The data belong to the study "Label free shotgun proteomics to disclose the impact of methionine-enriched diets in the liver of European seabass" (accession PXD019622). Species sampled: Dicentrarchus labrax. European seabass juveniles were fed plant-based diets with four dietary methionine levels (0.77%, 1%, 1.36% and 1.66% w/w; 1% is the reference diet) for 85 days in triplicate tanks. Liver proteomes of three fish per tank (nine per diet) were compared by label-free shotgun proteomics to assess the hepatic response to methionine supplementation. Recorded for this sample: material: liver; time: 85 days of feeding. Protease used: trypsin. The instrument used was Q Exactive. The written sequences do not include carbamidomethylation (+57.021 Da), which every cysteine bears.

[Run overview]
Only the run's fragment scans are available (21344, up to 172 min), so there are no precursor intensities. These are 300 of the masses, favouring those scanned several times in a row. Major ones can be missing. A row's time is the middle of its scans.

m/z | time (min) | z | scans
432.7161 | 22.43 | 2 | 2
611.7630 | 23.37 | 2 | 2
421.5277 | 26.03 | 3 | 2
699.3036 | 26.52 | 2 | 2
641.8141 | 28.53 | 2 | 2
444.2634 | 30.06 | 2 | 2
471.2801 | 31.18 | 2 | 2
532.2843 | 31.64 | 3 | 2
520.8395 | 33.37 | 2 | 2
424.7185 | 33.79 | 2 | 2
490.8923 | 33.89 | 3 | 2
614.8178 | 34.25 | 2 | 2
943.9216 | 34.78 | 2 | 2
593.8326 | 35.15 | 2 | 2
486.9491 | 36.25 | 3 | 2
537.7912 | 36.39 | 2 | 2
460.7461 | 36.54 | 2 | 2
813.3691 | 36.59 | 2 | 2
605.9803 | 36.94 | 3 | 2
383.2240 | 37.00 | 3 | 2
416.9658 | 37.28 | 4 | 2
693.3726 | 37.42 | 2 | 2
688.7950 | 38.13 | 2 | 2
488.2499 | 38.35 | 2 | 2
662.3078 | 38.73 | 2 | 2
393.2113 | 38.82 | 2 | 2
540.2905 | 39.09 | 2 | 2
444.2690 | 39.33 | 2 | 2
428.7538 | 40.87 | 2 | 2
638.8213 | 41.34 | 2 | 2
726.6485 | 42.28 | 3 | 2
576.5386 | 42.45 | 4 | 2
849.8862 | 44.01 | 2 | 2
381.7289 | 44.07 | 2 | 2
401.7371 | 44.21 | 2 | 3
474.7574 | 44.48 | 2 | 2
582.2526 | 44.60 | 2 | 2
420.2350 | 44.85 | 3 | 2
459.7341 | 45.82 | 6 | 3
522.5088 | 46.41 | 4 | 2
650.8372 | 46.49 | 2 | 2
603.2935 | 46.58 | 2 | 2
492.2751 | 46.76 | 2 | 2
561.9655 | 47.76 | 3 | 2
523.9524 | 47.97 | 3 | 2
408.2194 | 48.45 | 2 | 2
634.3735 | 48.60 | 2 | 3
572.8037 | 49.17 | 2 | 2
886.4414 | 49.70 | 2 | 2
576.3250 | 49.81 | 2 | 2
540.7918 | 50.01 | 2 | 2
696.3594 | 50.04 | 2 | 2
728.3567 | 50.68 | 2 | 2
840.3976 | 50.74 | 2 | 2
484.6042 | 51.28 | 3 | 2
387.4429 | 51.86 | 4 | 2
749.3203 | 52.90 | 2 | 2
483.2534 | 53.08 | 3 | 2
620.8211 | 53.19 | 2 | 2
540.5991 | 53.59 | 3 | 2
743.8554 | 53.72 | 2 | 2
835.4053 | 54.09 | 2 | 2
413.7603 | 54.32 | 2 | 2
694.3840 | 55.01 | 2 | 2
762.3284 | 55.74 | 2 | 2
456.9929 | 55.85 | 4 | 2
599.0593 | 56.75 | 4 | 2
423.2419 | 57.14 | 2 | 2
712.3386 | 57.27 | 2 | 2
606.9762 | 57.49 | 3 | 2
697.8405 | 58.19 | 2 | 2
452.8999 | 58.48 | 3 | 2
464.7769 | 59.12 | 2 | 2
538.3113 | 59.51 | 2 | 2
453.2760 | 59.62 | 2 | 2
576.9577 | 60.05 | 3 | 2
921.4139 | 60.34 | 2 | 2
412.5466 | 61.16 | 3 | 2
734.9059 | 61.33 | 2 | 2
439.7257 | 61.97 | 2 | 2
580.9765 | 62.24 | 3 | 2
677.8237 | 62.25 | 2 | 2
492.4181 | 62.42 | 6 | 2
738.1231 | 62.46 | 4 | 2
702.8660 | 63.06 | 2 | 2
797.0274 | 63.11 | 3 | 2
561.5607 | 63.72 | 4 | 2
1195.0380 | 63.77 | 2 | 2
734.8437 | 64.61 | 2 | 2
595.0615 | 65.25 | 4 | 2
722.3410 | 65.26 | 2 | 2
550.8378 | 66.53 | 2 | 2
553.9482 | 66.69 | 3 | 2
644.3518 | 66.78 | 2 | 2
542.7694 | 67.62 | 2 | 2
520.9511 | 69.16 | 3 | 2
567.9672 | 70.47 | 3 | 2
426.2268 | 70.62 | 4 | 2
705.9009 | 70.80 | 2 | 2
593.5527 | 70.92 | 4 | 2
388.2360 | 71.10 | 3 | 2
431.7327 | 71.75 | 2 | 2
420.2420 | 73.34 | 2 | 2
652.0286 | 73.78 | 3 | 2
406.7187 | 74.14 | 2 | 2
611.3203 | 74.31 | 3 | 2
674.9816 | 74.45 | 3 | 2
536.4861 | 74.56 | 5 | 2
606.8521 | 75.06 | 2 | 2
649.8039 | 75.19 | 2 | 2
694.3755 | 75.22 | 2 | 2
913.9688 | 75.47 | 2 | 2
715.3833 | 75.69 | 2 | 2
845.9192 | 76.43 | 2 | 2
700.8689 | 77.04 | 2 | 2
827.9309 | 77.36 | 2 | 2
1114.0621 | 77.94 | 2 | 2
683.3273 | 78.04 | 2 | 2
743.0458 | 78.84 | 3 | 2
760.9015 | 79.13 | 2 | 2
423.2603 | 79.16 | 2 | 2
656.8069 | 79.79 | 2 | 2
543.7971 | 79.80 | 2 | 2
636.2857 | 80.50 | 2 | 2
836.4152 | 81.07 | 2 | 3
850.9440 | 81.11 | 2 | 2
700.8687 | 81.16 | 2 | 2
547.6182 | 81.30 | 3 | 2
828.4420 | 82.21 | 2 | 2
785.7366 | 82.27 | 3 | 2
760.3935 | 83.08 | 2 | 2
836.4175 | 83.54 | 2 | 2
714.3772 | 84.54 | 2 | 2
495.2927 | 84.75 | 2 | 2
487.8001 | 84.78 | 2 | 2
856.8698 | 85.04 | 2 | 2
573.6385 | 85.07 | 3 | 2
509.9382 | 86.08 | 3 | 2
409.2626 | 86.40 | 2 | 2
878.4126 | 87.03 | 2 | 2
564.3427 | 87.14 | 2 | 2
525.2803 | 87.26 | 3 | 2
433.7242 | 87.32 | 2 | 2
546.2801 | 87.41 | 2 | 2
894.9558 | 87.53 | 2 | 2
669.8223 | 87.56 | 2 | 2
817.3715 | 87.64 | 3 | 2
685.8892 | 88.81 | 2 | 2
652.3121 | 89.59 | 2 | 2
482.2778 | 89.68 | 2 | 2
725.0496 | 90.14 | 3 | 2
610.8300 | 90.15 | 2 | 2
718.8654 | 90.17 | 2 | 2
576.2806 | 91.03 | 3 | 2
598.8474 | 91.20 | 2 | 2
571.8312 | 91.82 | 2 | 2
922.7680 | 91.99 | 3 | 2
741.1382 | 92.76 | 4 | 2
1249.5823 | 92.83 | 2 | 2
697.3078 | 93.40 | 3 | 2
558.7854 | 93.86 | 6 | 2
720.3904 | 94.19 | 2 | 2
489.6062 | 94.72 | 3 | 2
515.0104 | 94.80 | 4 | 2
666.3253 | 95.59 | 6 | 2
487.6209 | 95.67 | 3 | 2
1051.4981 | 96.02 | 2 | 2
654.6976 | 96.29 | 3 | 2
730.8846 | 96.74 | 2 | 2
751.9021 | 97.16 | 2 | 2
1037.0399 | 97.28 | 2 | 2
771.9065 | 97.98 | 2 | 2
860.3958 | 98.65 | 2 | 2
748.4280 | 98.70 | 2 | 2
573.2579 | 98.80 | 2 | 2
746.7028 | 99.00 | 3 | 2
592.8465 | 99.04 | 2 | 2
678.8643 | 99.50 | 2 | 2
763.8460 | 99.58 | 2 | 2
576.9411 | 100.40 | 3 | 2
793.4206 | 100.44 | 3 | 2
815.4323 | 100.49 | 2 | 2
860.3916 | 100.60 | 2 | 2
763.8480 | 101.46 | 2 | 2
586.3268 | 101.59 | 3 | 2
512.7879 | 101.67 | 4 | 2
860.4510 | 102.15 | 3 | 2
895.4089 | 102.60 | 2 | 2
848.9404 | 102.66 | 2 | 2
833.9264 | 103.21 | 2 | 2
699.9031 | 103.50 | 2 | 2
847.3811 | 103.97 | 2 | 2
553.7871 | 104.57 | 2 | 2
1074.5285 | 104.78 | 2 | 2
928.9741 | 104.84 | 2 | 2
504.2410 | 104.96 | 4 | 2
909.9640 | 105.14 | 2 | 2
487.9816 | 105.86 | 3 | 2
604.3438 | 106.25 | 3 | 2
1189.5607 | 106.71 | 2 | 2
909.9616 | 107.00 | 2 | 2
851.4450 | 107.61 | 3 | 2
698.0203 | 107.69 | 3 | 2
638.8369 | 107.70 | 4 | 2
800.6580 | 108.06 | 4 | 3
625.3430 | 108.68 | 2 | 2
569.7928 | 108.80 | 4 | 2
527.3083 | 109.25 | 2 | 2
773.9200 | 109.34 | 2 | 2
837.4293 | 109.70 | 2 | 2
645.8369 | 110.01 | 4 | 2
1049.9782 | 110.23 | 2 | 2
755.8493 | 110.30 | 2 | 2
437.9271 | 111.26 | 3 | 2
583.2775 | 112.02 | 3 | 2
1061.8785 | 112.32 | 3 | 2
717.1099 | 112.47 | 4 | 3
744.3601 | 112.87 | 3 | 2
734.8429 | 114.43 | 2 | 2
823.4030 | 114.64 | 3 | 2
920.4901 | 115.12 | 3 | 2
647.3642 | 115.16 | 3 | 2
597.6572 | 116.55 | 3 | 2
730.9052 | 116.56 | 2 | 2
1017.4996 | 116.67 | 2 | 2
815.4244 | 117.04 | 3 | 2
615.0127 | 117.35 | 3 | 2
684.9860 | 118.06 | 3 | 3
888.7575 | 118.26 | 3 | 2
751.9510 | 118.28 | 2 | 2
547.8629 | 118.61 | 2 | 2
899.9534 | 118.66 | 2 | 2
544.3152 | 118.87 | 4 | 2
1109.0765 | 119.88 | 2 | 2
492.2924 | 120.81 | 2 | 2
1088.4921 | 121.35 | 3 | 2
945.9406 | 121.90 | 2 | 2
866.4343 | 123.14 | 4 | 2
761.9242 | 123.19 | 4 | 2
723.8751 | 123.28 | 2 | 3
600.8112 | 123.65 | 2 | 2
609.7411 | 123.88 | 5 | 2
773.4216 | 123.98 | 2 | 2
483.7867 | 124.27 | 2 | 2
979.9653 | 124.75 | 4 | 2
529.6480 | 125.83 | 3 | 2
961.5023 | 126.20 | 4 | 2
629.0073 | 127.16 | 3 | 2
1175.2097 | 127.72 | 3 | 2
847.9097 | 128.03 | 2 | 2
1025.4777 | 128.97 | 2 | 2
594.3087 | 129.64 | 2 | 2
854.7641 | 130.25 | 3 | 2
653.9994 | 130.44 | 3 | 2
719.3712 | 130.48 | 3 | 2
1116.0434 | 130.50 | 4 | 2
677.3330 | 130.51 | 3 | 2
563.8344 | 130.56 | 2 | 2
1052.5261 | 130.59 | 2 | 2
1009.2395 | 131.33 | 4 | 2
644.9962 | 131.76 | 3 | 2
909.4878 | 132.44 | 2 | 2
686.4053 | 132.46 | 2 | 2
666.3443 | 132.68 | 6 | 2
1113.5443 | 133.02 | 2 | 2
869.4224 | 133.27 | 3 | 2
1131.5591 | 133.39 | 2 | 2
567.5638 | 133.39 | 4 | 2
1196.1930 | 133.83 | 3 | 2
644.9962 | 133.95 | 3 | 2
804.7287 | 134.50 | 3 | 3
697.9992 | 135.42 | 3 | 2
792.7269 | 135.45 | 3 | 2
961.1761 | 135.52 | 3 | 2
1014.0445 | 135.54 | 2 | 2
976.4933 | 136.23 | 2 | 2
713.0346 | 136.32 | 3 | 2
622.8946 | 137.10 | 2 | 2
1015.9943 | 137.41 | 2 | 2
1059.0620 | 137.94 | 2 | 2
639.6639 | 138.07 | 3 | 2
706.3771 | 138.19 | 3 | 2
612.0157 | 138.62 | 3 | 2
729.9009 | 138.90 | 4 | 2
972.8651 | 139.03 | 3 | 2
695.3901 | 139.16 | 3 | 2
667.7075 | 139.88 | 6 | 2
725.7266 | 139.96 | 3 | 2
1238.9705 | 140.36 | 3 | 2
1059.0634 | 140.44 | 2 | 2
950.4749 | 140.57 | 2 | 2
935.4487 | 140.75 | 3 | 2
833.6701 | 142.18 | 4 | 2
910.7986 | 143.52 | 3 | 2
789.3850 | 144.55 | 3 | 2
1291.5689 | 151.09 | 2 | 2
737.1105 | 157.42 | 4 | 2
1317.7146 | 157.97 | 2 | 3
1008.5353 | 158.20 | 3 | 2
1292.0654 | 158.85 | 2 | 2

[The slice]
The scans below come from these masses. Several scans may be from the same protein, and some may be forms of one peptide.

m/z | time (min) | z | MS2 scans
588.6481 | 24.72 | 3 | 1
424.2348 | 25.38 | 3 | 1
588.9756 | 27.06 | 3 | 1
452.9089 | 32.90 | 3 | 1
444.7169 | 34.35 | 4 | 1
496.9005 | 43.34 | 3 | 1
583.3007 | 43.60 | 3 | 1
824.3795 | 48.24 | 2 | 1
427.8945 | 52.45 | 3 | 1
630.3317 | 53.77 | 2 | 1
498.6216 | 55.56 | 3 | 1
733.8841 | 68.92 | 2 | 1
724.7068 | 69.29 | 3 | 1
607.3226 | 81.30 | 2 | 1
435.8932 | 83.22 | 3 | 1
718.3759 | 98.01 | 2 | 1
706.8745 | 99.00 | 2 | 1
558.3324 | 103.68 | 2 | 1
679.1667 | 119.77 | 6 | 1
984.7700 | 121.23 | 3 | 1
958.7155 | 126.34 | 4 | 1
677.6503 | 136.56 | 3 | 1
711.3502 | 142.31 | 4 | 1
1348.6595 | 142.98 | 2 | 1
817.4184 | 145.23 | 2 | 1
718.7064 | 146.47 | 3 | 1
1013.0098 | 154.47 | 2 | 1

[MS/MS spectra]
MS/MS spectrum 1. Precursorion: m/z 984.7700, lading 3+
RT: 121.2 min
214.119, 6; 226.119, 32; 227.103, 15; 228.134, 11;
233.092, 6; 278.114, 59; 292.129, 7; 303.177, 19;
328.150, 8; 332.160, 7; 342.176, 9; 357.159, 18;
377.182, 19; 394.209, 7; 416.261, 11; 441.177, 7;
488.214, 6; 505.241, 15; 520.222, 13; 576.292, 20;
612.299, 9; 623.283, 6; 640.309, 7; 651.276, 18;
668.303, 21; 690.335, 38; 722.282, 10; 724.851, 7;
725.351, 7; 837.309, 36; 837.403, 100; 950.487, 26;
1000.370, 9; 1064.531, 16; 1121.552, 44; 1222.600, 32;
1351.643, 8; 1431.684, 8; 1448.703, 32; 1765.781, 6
Labelled peaks:
* 214.12 = int NV
* 226.12 = int PQ
* 227.10 = int PE
* 228.13 = int VQ
* 278.11 = b2
* 292.13 = int QY
* 303.18 = y2
* 328.15 = int PET
* 342.18 = int NVQ
* 357.16 = int PQM
* 377.18 = b3
* 416.26 = y3
* 488.21 = b4-NH3
* 505.24 = b4
* 520.22 = int YPQM
* 576.29 = y4
* 612.30 = int PETGNI
* 640.31 = a5
* 651.28 = b5-NH3
* 668.30 = b5
* 690.34 = y5
* 722.28 = int PQMYSD
* 724.85 = y12²⁺
* 725.35 = y12²⁺ iso1
* 837.40 = y6
* 950.49 = y7
* 1064.53 = y8
* 1121.55 = y9
* 1222.60 = y10
* 1351.64 = y11
* 1448.70 = y12
* 1765.78 = y15
Peptide: YNVQYPQMYSDDPETGNIFNCIQR
Certainty: 99%
Also possible: none

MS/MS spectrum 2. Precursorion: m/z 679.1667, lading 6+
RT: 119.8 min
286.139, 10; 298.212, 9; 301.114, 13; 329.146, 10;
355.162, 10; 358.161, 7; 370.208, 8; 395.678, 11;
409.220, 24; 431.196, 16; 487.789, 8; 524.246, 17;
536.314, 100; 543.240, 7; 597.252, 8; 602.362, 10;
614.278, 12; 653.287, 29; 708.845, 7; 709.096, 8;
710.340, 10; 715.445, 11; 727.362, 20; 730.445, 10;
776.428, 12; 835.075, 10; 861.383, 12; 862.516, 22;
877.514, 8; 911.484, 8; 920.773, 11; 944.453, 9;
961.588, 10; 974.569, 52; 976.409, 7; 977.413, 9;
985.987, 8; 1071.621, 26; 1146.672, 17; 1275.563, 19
Labelled peaks:
* 286.14 = int DVA
* 298.21 = b3
* 301.11 = int NAD
* 329.15 = int NDV
* 358.16 = int DEL
* 395.68 = y6²⁺
* 409.22 = y3
* 431.20 = y7²⁺
* 524.25 = y4
* 653.29 = y5
* 710.34 = b7-NH3
* 727.36 = b7
* 835.08 = y21³⁺
* 861.38 = y7
* 911.48 = b9
* 920.77 = y24³⁺
* 944.45 = y25³⁺
* 976.41 = y8
* 1275.56 = y11
Peptide: ALINADELANDVAGAEALLDRHQEHKGEIDAHEDSFR
Certainty: 90%
Also possible: none

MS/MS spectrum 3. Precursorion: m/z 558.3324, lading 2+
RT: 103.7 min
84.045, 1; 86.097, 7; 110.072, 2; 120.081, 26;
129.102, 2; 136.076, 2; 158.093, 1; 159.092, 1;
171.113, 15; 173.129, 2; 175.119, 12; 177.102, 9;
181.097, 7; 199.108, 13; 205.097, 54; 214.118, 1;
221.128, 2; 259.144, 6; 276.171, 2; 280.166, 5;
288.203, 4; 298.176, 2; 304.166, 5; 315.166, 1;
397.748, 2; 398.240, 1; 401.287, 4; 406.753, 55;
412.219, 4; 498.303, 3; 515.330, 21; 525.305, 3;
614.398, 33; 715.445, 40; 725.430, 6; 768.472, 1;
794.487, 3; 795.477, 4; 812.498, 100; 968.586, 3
Labelled peaks:
* 86.10 = imm L/I
* 120.08 = imm F
* 158.09 = y1-NH3
* 171.11 = int PT-CO
* 175.12 = y1
* 177.10 = a2
* 181.10 = int PT-H2O
* 199.11 = int PT
* 205.10 = b2
* 214.12 = int VN
* 276.17 = a3
* 280.17 = int VPT-H2O
* 288.20 = y2
* 298.18 = int VPT
* 304.17 = b3
* 315.17 = int TVN
* 397.75 = y7-H2O²⁺
* 398.24 = y7-NH3²⁺
* 401.29 = y3
* 406.75 = y7²⁺
* 412.22 = int PTVN
* 498.30 = y4-NH3
* 515.33 = y4
* 525.31 = int PTVNL
* 614.40 = y5
* 715.45 = y6
* 794.49 = y7-H2O
* 795.48 = y7-NH3
* 812.50 = y7
* 968.59 = y9
Peptide: FGVPTVNLLR
Certainty: 99%
Also possible: none

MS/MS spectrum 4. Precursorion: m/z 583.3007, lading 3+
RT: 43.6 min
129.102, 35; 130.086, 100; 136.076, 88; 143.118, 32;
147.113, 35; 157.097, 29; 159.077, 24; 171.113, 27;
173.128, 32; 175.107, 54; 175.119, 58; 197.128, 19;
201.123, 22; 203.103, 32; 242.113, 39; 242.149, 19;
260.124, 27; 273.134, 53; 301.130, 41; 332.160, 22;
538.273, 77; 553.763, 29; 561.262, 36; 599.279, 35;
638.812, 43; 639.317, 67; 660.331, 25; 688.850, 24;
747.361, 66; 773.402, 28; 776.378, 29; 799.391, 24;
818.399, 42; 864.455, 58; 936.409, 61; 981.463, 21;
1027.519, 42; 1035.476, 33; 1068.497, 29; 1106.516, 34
Labelled peaks:
* 175.11 = a2
* 175.12 = y1
* 203.10 = b2
* 242.11 = b3-H2O
* 242.15 = int GLA
* 260.12 = b3
* 538.27 = y4
* 553.76 = y9²⁺
* 638.81 = y11²⁺
* 639.32 = y5
* 773.40 = y14²⁺
* 776.38 = y6
* 936.41 = y7
* 1035.48 = y8
* 1106.52 = y9
Peptide: TTGLVGLAVCHTPHER
Certainty: 99%
Also possible: none

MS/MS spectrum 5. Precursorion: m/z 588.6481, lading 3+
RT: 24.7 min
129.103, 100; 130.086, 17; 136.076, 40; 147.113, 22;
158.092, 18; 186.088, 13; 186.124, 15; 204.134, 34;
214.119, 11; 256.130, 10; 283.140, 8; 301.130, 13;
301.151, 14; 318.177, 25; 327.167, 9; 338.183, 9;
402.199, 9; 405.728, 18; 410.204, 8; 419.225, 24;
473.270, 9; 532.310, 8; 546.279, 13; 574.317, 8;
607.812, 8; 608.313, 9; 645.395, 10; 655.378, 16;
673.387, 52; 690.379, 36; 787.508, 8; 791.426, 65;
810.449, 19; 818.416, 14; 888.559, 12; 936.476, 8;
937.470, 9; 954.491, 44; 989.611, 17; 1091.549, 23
Labelled peaks:
* 129.10 = y1-H2O
* 130.09 = y1-NH3
* 136.08 = imm Y
* 147.11 = y1
* 186.12 = b2
* 204.13 = y2
* 256.13 = b3-NH3
* 301.13 = int HY
* 301.15 = y3-NH3
* 318.18 = y3
* 338.18 = int TVH
* 402.20 = y4-NH3
* 405.73 = b8²⁺
* 419.23 = y4
* 473.27 = b5
* 532.31 = y5
* 546.28 = y10²⁺
* 574.32 = b6
* 607.81 = b12-H2O²⁺
* 608.31 = b12-H2O²⁺ iso1
* 645.40 = a7
* 655.38 = b7-H2O
* 673.39 = b7
* 690.38 = y7
* 791.43 = y8
* 810.45 = b8
* 818.42 = y16²⁺
* 936.48 = y9-H2O
* 937.47 = y9-NH3
* 954.49 = y9
* 1091.55 = y10
Peptide: KGSTVTVHYTGTLTNGK
Certainty: 99%
Also possible: none

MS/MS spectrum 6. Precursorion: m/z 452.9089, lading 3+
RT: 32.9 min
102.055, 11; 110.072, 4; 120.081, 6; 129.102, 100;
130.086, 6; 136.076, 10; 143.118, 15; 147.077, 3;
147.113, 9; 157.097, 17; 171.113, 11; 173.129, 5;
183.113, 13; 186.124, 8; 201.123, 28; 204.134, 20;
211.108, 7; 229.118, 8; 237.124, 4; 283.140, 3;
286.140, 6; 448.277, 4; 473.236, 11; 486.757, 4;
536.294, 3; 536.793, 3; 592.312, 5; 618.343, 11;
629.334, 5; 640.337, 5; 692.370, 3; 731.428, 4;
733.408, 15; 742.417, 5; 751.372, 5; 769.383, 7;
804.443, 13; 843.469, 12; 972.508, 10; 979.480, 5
Labelled peaks:
* 102.06 = imm E
* 129.10 = a2
* 130.09 = y1-NH3
* 147.11 = y1
* 157.10 = b2
* 186.12 = y2-H2O
* 201.12 = int VE-CO
* 204.13 = y2
* 211.11 = int VE-H2O
* 229.12 = int VE
* 237.12 = y5²⁺
* 286.14 = b3
* 473.24 = y5
* 486.76 = y9²⁺
* 536.29 = y10²⁺
* 536.79 = y10²⁺ iso1
* 629.33 = y6
* 742.42 = y7
* 843.47 = y8
* 972.51 = y9
Peptide: GVEVETLRPGDGK
Certainty: 99%
Also possible: none

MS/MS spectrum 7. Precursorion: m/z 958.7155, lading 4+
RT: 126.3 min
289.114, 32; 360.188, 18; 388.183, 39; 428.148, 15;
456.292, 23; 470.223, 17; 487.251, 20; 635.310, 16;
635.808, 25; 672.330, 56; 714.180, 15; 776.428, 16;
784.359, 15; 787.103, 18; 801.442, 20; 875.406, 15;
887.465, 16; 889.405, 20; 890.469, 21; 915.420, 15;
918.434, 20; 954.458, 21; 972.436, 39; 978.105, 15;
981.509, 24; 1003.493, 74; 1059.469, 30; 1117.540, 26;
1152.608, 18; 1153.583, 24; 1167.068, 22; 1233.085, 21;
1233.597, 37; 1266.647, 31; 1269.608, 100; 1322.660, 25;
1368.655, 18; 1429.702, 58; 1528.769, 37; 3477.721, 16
Labelled peaks:
* 470.22 = int PISGD
* 635.31 = y12²⁺
* 672.33 = y6
* 915.42 = y8
* 918.43 = b17²⁺
* 954.46 = precursor-NH3⁴⁺
* 972.44 = y9
* 1003.49 = b19²⁺
* 1059.47 = y10
* 1117.54 = b21²⁺
* 1167.07 = b22²⁺
* 1269.61 = y12
Peptide: AFITHAGSHGLFEGLCHAVPMVMVPISGDQPDNAQK
Certainty: 90%
Also possible: none

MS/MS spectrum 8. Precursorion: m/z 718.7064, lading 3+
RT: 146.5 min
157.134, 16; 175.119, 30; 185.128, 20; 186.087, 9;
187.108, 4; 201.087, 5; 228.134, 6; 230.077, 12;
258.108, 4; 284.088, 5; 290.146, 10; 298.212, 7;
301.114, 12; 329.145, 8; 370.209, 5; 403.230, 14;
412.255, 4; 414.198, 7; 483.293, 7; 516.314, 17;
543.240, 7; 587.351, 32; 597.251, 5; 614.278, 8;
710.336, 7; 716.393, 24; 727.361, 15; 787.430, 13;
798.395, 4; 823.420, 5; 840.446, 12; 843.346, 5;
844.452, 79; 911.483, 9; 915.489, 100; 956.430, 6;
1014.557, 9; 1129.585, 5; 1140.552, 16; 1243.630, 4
Compared with scan 2, this peptide measures about 1915.86 Da lighter. The peaks in common include scan 2's b3, b7 and b9.
Labelled peaks:
* 157.13 = a2
* 175.12 = y1
* 185.13 = b2
* 186.09 = int NA
* 201.09 = int AE
* 228.13 = int IN
* 230.08 = int ND
* 258.11 = int GAE
* 290.15 = y2
* 298.21 = b3
* 301.11 = int NAD
* 329.15 = int NDV
* 403.23 = y3
* 412.26 = b4
* 414.20 = int INAD
* 483.29 = b5
* 516.31 = y4
* 587.35 = y5
* 710.34 = b7-NH3
* 716.39 = y6
* 727.36 = b7
* 787.43 = y7
* 823.42 = b8-NH3
* 840.45 = b8
* 844.45 = y8
* 911.48 = b9
* 915.49 = y9
* 1014.56 = y10
* 1129.59 = y11
* 1140.55 = b11
* 1243.63 = y12
Peptide: ALINADELANDVAGAEALLDR
Certainty: 99%
Also possible: none

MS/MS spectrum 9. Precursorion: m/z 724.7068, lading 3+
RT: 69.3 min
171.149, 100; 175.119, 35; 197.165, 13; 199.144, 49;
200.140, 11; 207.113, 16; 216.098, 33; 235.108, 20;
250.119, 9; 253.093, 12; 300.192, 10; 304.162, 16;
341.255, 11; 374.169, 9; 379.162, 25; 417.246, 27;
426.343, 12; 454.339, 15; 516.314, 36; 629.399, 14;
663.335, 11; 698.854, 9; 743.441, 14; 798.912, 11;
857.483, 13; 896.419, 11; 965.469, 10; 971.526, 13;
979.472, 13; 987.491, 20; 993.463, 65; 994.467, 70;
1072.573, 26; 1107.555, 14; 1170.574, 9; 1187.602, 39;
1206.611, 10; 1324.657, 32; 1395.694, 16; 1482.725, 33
Labelled peaks:
* 171.15 = a2
* 175.12 = y1
* 199.14 = b2
* 216.10 = int TN
* 253.09 = int HD
* 300.19 = b3
* 304.16 = y2
* 379.16 = int TNY
* 417.25 = y3
* 516.31 = y4
* 629.40 = y5
* 743.44 = y6
* 857.48 = y7
* 971.53 = y8
* 987.49 = y17²⁺
* 1072.57 = y9
* 1170.57 = y10-NH3
* 1187.60 = y10
* 1324.66 = y11
* 1395.69 = y12
* 1482.73 = y13
Peptide: VVTNYLSAHDTNNNLVIER
Certainty: 99%
Also possible: none

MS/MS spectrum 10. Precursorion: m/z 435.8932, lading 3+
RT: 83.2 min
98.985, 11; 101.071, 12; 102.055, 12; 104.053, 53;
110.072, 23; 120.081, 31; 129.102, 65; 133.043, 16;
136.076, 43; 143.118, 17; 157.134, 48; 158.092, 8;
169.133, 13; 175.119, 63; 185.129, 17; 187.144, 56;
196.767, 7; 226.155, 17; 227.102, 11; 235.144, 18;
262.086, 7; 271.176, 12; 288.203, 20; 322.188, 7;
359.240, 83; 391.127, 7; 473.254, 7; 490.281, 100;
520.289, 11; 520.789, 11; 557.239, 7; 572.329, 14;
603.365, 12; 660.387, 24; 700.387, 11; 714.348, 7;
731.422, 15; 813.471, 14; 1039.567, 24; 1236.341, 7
Labelled peaks:
* 102.06 = imm E
* 104.05 = imm M
* 133.04 = imm C(cam)
* 157.13 = a2
* 158.09 = y1-NH3
* 175.12 = y1
* 185.13 = b2
* 262.09 = int CT
* 271.18 = y2-NH3
* 288.20 = y2
* 322.19 = y6-NH3²⁺
* 359.24 = y3
* 391.13 = int CTE
* 473.25 = y4-NH3
* 490.28 = y4
* 557.24 = b5-H2O
* 603.37 = y5
* 660.39 = y6
* 731.42 = y7
Peptide: AICTEAGLMALR
Certainty: 99%
Also possible: none

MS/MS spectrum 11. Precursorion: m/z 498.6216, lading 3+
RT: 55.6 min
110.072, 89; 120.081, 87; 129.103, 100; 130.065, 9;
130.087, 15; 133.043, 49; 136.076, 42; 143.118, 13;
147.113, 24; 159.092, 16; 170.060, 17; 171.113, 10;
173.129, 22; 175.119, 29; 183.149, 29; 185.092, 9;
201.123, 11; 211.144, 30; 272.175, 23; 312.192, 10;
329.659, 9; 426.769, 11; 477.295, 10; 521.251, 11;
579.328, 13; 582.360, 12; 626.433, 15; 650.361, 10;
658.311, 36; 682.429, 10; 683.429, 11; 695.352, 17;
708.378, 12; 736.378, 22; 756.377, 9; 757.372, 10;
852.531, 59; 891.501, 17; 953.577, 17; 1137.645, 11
Labelled peaks:
* 133.04 = imm C(cam)
* 143.12 = a2
* 171.11 = b2
* 175.12 = y1
* 426.77 = y7²⁺
* 477.30 = y8²⁺
* 582.36 = y10²⁺
* 626.43 = y5
* 852.53 = y7
* 953.58 = y8
Peptide: LGCPLTPEKPLIR
Certainty: 99%
Also possible: none

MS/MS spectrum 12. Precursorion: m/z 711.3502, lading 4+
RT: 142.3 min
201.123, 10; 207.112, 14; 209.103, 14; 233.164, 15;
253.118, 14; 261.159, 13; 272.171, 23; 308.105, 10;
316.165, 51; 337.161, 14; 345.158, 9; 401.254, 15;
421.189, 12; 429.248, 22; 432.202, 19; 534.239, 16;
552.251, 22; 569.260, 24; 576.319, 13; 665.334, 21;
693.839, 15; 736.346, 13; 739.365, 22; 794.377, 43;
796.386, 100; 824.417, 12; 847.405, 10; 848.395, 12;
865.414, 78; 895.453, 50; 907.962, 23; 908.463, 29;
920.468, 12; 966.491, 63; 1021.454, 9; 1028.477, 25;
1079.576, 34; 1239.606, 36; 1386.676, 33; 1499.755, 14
Labelled peaks:
* 209.10 = b2
* 233.16 = int FL-CO
* 261.16 = int FL
* 272.17 = y2
* 308.11 = int FC
* 316.17 = int PAF
* 337.16 = b3
* 345.16 = int CLA
* 421.19 = int LFC
* 429.25 = int PAFL
* 432.20 = y3
* 534.24 = b5-H2O
* 552.25 = b5
* 569.26 = y4
* 576.32 = int PAFLF
* 665.33 = b6
* 693.84 = y12²⁺
* 736.35 = int PAFLFC
* 739.37 = y6
* 794.38 = b7
* 796.39 = y7
* 847.41 = b8-H2O
* 848.40 = b8-NH3
* 865.41 = b8
* 895.45 = y8
* 907.96 = y16²⁺
* 908.46 = y16²⁺ iso1
* 966.49 = y9
* 1028.48 = b9
* 1079.58 = y10
* 1239.61 = y11
* 1386.68 = y12
* 1499.76 = y13
Peptide: AHQNTLEAYPAFLFCLAVGGLHCPR
Certainty: 99%
Also possible: none

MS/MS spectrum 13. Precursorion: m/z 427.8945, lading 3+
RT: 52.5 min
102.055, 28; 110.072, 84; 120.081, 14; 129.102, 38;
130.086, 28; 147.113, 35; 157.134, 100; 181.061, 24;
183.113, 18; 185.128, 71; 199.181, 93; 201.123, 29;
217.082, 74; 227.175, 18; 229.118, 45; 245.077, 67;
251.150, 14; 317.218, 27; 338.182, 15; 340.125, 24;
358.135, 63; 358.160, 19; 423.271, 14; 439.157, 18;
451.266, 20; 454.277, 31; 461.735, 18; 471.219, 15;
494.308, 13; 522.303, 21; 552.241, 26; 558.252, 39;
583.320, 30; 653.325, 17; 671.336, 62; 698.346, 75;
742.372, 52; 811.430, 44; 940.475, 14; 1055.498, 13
Labelled peaks:
* 102.06 = imm E
* 110.07 = imm H
* 129.10 = y1-H2O
* 130.09 = y1-NH3
* 147.11 = y1
* 199.18 = a2
* 227.18 = b2
* 317.22 = y3
* 358.16 = int LDE
* 439.16 = int DEHG
* 454.28 = y4
* 461.74 = y8-H2O²⁺
* 583.32 = y5
* 698.35 = y6
* 811.43 = y7
* 940.48 = y8
* 1055.50 = y9
Peptide: ILDEIDEHGIK
Certainty: 99%
Also possible: none

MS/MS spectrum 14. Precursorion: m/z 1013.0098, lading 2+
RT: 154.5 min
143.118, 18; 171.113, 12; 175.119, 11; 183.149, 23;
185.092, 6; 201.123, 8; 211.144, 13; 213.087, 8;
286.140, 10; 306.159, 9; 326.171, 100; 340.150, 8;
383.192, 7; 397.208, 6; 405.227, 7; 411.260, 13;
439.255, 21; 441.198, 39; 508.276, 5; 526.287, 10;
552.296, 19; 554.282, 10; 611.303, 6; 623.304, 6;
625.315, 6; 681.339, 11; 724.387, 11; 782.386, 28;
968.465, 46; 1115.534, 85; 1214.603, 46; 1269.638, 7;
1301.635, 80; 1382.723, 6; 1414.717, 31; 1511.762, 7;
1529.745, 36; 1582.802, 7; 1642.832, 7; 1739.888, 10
Labelled peaks:
* 143.12 = a2
* 171.11 = b2
* 175.12 = y1
* 183.15 = int PL-CO
* 185.09 = int DP-CO
* 201.12 = int LS
* 211.14 = int PL
* 213.09 = int DP
* 286.14 = b3
* 306.16 = y2
* 326.17 = int DPL
* 383.19 = b4
* 405.23 = y3
* 439.26 = int PLDL
* 441.20 = int DPLD
* 526.29 = int PLDLS
* 552.30 = y4
* 611.30 = b6
* 681.34 = y5
* 724.39 = b7
* 782.39 = y6
* 968.47 = y7
* 1115.53 = y8
* 1214.60 = y9
* 1301.64 = y10
* 1414.72 = y11
* 1529.75 = y12
* 1642.83 = y13
* 1739.89 = y14
Peptide: AVDPLDLSVFWTEFVMR
Certainty: 99%
Also possible: none

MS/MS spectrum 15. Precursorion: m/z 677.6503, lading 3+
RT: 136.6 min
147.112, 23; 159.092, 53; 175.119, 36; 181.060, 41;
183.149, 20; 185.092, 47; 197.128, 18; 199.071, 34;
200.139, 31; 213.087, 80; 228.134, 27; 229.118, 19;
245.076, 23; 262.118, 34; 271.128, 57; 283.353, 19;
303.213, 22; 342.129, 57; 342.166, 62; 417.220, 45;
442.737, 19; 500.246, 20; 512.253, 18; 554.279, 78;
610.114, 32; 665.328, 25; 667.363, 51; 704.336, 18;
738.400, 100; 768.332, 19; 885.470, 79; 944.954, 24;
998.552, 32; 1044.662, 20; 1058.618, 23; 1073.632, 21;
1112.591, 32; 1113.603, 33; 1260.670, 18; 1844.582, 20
Labelled peaks:
* 159.09 = imm W
* 175.12 = y1
* 185.09 = int DP-CO
* 200.14 = int NL-CO
* 213.09 = int DP
* 228.13 = int NL
* 245.08 = b2
* 262.12 = int FN
* 342.13 = b3
* 417.22 = y3
* 554.28 = y4
* 667.36 = y5
* 738.40 = y6
* 885.47 = y7
* 998.55 = y8
* 1112.59 = y9
* 1113.60 = y9 iso1
Peptide: EDPDEWFNLFAIHQNR
Certainty: 99%
Also possible: none

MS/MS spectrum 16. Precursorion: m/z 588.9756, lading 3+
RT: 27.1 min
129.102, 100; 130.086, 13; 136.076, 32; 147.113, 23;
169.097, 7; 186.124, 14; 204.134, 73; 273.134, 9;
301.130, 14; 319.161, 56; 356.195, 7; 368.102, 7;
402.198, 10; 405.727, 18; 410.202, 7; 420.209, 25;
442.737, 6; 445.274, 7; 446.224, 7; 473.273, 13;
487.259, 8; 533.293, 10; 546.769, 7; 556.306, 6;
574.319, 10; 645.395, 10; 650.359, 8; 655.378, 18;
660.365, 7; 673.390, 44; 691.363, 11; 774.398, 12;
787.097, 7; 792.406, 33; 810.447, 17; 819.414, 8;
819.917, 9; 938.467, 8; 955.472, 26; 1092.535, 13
Compared with scan 5, the neutral mass is about 0.98 Da heavier. Shared peaks include scan 5's b2, b5, b6, b7, b8, b8²⁺, y1 and y2. Shifted by that mass: that scan's y3 to 319.16, y4 to 420.21, y5 to 533.29, y7 to 691.36, y8 to 792.41.
Labelled peaks:
* 129.10 = y1-H2O
* 130.09 = y1-NH3
* 136.08 = imm Y
* 147.11 = y1
* 169.10 = b2-NH3
* 186.12 = b2
* 204.13 = y2
* 273.13 = int HY-CO
* 301.13 = int HY
* 319.16 = y3
* 356.20 = b4-H2O
* 402.20 = y4-H2O
* 405.73 = b8²⁺
* 420.21 = y4
* 445.27 = a5
* 473.27 = b5
* 487.26 = b9²⁺
* 533.29 = y5
* 546.77 = y10²⁺
* 556.31 = b6-H2O
* 574.32 = b6
* 645.40 = a7
* 655.38 = b7-H2O
* 673.39 = b7
* 691.36 = y7
* 774.40 = y8-H2O
* 792.41 = y8
* 810.45 = b8
* 955.47 = y9
* 1092.54 = y10
Peptide: KGSTVTVHYTGTLTN[Deamidated]GK
Certainty: 99%
Also possible: none

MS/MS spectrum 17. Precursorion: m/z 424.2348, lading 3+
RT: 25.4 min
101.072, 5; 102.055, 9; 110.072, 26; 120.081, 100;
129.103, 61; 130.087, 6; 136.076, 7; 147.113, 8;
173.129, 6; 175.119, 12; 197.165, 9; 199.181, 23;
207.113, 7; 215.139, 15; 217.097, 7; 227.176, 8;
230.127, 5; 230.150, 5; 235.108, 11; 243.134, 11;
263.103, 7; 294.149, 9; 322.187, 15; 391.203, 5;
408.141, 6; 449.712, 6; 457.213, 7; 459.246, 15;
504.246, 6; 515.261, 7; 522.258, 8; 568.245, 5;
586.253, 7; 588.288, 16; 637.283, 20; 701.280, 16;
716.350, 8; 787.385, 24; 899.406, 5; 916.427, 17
Labelled peaks:
* 101.07 = imm Q
* 102.06 = imm E
* 110.07 = imm H
* 120.08 = imm F
* 175.12 = y1
* 199.18 = int LL-CO
* 215.14 = int LE-CO
* 227.18 = int LL
* 230.13 = y3²⁺
* 243.13 = int LE
* 322.19 = y2
* 449.71 = y7-H2O²⁺
* 459.25 = y3
* 515.26 = y8²⁺
* 588.29 = y4
* 716.35 = y5
* 787.39 = y6
* 899.41 = y7-NH3
* 916.43 = y7
Peptide: KLLEAQEHFR
Certainty: 99%
Also possible: none

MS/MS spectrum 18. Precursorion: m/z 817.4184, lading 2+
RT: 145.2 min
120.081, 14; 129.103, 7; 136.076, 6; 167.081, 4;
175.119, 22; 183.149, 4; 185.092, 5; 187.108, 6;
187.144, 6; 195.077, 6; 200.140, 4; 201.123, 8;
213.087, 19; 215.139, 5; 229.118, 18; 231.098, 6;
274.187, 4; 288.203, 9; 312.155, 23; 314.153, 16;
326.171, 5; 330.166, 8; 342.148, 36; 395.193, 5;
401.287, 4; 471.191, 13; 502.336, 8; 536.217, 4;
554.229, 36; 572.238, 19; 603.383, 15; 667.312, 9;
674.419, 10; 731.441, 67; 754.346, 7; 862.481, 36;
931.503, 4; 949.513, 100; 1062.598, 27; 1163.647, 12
Labelled peaks: none made
Peptide: no peptide assigned

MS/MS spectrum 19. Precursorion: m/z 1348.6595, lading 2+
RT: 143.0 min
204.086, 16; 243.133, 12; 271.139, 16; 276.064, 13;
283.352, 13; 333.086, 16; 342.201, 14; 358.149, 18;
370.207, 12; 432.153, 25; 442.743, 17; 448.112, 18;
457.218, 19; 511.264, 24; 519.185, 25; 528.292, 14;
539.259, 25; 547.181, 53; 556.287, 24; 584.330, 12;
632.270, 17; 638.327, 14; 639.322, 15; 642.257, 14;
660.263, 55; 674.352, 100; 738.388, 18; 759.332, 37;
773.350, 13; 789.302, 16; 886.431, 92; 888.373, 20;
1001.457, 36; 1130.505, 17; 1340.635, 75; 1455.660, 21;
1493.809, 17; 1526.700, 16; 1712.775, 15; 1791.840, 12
Labelled peaks:
* 243.13 = int IE
* 271.14 = int GNV
* 358.15 = int WGN
* 370.21 = int GNVV
* 457.22 = b4
* 528.29 = a5
* 539.26 = b5-NH3
* 556.29 = b5
* 638.33 = b6-NH3
* 674.35 = y6
* 738.39 = b7-H2O
* 886.43 = y8
* 1001.46 = y9
* 1130.51 = y10
* 1340.64 = y12
* 1455.66 = y13
* 1526.70 = y14
* 1712.78 = y15
Peptide: VWGNVVTVEWADPIEDPDPEVMAK
Certainty: 90%
Also possible: none

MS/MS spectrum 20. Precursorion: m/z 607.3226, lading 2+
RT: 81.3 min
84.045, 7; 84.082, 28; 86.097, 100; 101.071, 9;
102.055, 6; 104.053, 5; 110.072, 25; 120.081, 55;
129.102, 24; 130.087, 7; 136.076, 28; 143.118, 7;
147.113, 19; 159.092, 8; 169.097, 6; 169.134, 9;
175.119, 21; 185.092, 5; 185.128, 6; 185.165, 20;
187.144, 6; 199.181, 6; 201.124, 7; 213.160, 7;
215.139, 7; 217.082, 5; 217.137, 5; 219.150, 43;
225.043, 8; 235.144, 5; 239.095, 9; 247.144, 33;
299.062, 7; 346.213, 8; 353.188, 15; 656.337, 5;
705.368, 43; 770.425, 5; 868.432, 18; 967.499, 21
Labelled peaks:
* 84.05 = imm Q-NH3
* 101.07 = imm Q
* 120.08 = imm F
* 136.08 = imm Y
* 175.12 = y1
* 219.15 = a2
* 247.14 = b2
* 346.21 = b3
* 353.19 = y6²⁺
* 705.37 = y6
* 868.43 = y7
* 967.50 = y8
Peptide: FVVYPQSFAR
Certainty: 75%
Also possible: something unlisted, 25%

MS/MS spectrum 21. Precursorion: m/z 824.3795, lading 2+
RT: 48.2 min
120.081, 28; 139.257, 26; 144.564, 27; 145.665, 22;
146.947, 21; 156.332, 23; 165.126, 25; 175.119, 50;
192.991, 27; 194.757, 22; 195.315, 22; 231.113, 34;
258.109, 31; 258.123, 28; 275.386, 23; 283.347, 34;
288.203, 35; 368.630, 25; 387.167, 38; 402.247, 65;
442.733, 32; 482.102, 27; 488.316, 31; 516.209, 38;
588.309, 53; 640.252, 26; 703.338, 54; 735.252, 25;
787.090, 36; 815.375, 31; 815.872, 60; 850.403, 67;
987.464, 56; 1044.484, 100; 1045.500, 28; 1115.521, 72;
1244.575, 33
Labelled peaks:
* 120.08 = imm F
* 175.12 = y1
* 258.11 = int QE
* 258.12 = b2-H2O
* 288.20 = y2
* 387.17 = b3-NH3
* 402.25 = y3
* 516.21 = b4-NH3
* 588.31 = y5
* 703.34 = y6
* 815.38 = precursor-H2O²⁺
* 815.87 = precursor-NH3²⁺
* 850.40 = y7
* 987.46 = y8
* 1044.48 = y9
* 1115.52 = y10
* 1244.58 = y11
Peptide: QFQEAGHFDADNIR
Certainty: 99%
Also possible: none

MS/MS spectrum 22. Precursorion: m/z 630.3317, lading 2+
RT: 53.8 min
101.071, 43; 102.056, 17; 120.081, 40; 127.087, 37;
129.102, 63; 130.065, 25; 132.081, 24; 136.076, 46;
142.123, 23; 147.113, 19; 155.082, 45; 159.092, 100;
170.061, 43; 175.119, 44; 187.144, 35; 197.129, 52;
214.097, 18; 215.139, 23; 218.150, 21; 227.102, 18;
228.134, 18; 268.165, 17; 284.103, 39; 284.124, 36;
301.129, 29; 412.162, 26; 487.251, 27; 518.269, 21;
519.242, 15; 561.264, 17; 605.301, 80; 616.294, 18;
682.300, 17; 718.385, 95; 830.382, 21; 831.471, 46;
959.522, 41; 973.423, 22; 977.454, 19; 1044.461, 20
Labelled peaks:
* 101.07 = imm Q
* 159.09 = imm W
* 175.12 = y1
* 284.10 = b2-NH3
* 301.13 = b2
* 412.16 = b3-NH3
* 518.27 = y5
* 605.30 = y6
* 718.39 = y7
* 831.47 = y8
* 959.52 = y9
Peptide: WNQLLSNSAAR
Certainty: 90%
Also possible: none

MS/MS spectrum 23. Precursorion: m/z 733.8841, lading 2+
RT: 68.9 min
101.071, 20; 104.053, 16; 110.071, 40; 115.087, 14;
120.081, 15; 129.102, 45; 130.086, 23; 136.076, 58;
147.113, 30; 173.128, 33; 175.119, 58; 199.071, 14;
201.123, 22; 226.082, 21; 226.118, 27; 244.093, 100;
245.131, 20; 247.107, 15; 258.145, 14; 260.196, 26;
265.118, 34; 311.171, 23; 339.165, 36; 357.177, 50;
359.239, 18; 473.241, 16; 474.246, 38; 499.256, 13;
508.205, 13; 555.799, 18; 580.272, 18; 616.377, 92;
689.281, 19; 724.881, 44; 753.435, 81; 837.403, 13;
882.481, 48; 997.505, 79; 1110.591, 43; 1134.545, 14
Labelled peaks:
* 110.07 = imm H
* 173.13 = int SI-CO
* 175.12 = y1
* 201.12 = int SI
* 226.08 = b2-H2O
* 244.09 = b2
* 258.15 = int GSI
* 339.17 = b3-H2O
* 357.18 = b3
* 359.24 = y3
* 499.26 = y9²⁺
* 555.80 = y10²⁺
* 616.38 = y6
* 724.88 = precursor-H2O²⁺
* 753.44 = y7
* 882.48 = y8
* 997.51 = y9
* 1110.59 = y10
Peptide: ENLLDEHGSIALR
Certainty: 99%
Also possible: none

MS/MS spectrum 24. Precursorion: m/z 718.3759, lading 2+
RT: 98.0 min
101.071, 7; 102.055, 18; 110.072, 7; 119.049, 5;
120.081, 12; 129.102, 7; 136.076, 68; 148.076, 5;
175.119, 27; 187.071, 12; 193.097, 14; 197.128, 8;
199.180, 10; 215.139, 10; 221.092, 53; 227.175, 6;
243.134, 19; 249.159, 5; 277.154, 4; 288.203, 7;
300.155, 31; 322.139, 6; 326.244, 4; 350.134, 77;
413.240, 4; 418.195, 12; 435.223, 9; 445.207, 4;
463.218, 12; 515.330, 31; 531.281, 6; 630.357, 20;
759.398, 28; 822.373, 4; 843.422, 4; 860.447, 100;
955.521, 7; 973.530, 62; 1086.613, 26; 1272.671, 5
Labelled peaks:
* 102.06 = imm E
* 136.08 = imm Y
* 175.12 = y1
* 187.07 = int GE
* 193.10 = a2
* 197.13 = int LT-H2O
* 199.18 = int LL-CO
* 215.14 = int LT
* 221.09 = b2
* 227.18 = int LL
* 243.13 = int EL
* 288.20 = y2
* 300.16 = int GEL
* 322.14 = a3
* 350.13 = b3
* 413.24 = int GELL
* 435.22 = a4
* 445.21 = b4-H2O
* 463.22 = b4
* 515.33 = y4
* 630.36 = y5
* 759.40 = y6
* 843.42 = y7-NH3
* 860.45 = y7
* 955.52 = y8-H2O
* 973.53 = y8
* 1086.61 = y9
* 1272.67 = y11
Peptide: YGELLTEDNLIR
Certainty: 99%
Also possible: none

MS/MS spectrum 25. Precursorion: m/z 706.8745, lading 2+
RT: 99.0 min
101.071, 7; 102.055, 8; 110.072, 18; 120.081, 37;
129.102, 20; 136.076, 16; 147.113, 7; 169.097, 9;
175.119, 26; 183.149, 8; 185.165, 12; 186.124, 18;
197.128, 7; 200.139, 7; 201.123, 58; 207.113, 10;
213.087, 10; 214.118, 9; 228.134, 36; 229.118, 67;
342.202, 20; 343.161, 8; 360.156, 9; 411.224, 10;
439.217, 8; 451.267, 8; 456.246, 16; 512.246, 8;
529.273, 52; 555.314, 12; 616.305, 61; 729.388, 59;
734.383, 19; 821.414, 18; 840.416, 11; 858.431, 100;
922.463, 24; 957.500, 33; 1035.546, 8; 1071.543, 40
Labelled peaks:
* 102.06 = imm E
* 175.12 = y1
* 186.12 = int NV-CO
* 200.14 = int LN-CO
* 201.12 = a2
* 214.12 = int NV
* 228.13 = int LN
* 229.12 = b2
* 342.20 = b3
* 343.16 = int NVE
* 439.22 = b4-NH3
* 456.25 = b4
* 512.25 = y5-NH3
* 529.27 = y5
* 555.31 = b5
* 616.31 = y6
* 729.39 = y7
* 840.42 = y8-H2O
* 858.43 = y8
* 957.50 = y9
* 1071.54 = y10
Peptide: DLLNVELSPGAER
Certainty: 99%
Also possible: none

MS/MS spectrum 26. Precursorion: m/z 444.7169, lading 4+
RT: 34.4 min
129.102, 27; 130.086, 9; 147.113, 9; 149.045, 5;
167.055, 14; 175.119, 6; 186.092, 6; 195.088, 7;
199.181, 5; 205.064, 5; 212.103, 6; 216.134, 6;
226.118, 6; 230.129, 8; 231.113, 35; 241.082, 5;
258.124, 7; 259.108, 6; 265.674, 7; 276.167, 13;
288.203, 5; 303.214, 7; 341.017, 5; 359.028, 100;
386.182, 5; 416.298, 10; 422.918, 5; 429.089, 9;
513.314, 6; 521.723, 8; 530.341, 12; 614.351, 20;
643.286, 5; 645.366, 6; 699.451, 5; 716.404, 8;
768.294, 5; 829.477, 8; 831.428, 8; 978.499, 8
Relative to scan 21, the neutral mass is about 128.09 Da heavier. Shifted by that mass: that scan's y1 to 303.21 (y2 here), y2 to 416.30 (y3 here), y3 to 530.34 (y4 here), y5 to 716.40 (y6 here), y6 to 831.43 (y7 here).
Labelled peaks:
* 129.10 = y1-H2O
* 130.09 = y1-NH3
* 147.11 = y1
* 258.12 = b2-H2O
* 259.11 = b2-NH3
* 265.67 = y4²⁺
* 303.21 = y2
* 386.18 = b3-H2O
* 416.30 = y3
* 513.31 = y4-NH3
* 521.72 = b9-H2O²⁺
* 530.34 = y4
* 643.29 = b6-H2O
* 645.37 = y5
* 716.40 = y6
* 831.43 = y7
* 978.50 = y8
Peptide: QFQEAGHFDADNIRK
Certainty: 99%
Also possible: none

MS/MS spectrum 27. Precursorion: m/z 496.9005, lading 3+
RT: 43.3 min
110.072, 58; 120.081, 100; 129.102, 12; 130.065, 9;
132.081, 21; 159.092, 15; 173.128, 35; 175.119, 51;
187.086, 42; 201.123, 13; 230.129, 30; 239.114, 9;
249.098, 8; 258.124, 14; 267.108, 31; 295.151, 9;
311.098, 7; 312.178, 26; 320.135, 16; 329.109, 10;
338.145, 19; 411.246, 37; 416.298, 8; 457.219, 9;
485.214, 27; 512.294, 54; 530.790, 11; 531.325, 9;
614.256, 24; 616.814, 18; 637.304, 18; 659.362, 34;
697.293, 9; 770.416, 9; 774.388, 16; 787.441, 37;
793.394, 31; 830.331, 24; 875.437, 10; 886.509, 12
Labelled peaks:
* 110.07 = imm H
* 120.08 = imm F
* 173.13 = int TV-CO
* 175.12 = y1
* 201.12 = int TV
* 239.11 = a2
* 249.10 = b2-H2O
* 267.11 = b2
* 295.15 = y2-NH3
* 312.18 = y2
* 320.14 = b3-H2O
* 338.15 = b3
* 411.25 = y3
* 457.22 = a4
* 485.21 = b4
* 512.29 = y4
* 614.26 = b5
* 659.36 = y5
* 697.29 = b6-H2O
* 774.39 = y6
* 830.33 = b7
* 875.44 = y7
Peptide: HEAFETDFTVHR
Certainty: 99%
Also possible: none

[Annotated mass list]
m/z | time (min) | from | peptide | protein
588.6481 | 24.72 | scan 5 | KGSTVTVHYTGTLTNGK | peptidylprolyl isomerase (A0A8P4G2E0)
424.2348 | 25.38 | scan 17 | KLLEAQEHFR | sptan1
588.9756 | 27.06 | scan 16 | KGSTVTVHYTGTLTN[Deamidated]GK | peptidylprolyl isomerase (A0A8P4G2E0)
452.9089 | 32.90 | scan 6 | GVEVETLRPGDGK | peptidylprolyl isomerase (A0A8P4G2E0)
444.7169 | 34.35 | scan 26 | QFQEAGHFDADNIRK | sptan1
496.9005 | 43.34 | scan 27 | HEAFETDFTVHR | sptan1
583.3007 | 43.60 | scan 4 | TTGLVGLAVCHTPHER | NADH dehydrogenase [ubiquinone] 1 alpha subcomplex subunit 5 (A0A8C4GMK3)
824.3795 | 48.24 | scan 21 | QFQEAGHFDADNIR | sptan1
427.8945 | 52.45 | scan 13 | ILDEIDEHGIK | septin2
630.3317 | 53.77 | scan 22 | WNQLLSNSAAR | sptan1
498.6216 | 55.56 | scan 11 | LGCPLTPEKPLIR | mre11a
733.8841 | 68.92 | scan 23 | ENLLDEHGSIALR | sptan1
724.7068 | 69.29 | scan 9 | VVTNYLSAHDTNNNLVIER | TGM2
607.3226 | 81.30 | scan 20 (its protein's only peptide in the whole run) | FVVYPQSFAR (uncertain) | mrps30, if the peptide is right (rests on one peptide)
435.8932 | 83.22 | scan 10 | AICTEAGLMALR | PSMC1
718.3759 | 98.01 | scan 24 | YGELLTEDNLIR | TGM2
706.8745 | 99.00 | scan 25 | DLLNVELSPGAER | TGM2
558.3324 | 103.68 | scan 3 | FGVPTVNLLR | glucuronosyltransferase (A0A8P4GFE8)
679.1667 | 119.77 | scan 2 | ALINADELANDVAGAEALLDRHQEHKGEIDAHEDSFR | sptan1
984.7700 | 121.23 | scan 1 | YNVQYPQMYSDDPETGNIFNCIQR | mgst3a
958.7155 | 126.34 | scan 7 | AFITHAGSHGLFEGLCHAVPMVMVPISGDQPDNAQK | glucuronosyltransferase (A0A8P4GFE8)
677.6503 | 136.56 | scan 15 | EDPDEWFNLFAIHQNR | mre11a
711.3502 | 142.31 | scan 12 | AHQNTLEAYPAFLFCLAVGGLHCPR | mgst3a
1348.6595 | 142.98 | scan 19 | VWGNVVTVEWADPIEDPDPEVMAK | Synaptotagmin binding cytoplasmic RNA interacting protein (A0A8C4D9Y9)
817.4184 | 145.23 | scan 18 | unlabelled | -
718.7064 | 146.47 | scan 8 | ALINADELANDVAGAEALLDR | sptan1
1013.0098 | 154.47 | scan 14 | AVDPLDLSVFWTEFVMR | glucuronosyltransferase (A0A8P4GFE8)

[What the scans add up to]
- Scans 1 and 12: 2 peptides of Glutathione S-transferase 3, mitochondrial (mgst3a, A0A8C4FA87). These scans cover residues 146-194 of its 263 residues.
- Scans 2, 8, 17, 21, 22, 23, 26 and 27: 8 peptides of Spectrin alpha chain, non-erythrocytic 1 (sptan1, A0A8C4ER16). These scans cover residues 382-418, 743-757, 1033-1045, 1919-1930, 2072-2082 and 2085-2094 of its 2479 residues.
- Scans 3, 7 and 14: 3 peptides of glucuronosyltransferase (LOC127363941, A0A8P4GFE8). These scans cover residues 199-208, 401-436 and 484-500 of its 557 residues.
- Scans 5, 6 and 16: 2 peptides of peptidylprolyl isomerase (LOC127365409, A0A8P4G2E0). These scans cover residues 2-14 and 19-35 of its 106 residues.
- Scans 9, 24 and 25: 3 peptides of protein-glutamine gamma-glutamyltransferase (TGM2, E6ZFH4). These scans cover residues 191-209, 421-433 and 444-455 of its 580 residues.
- Scans 11 and 15: 2 peptides of Double-strand break repair protein (mre11a, A0A8C4GTU0). These scans cover residues 205-220 and 353-365 of its 698 residues.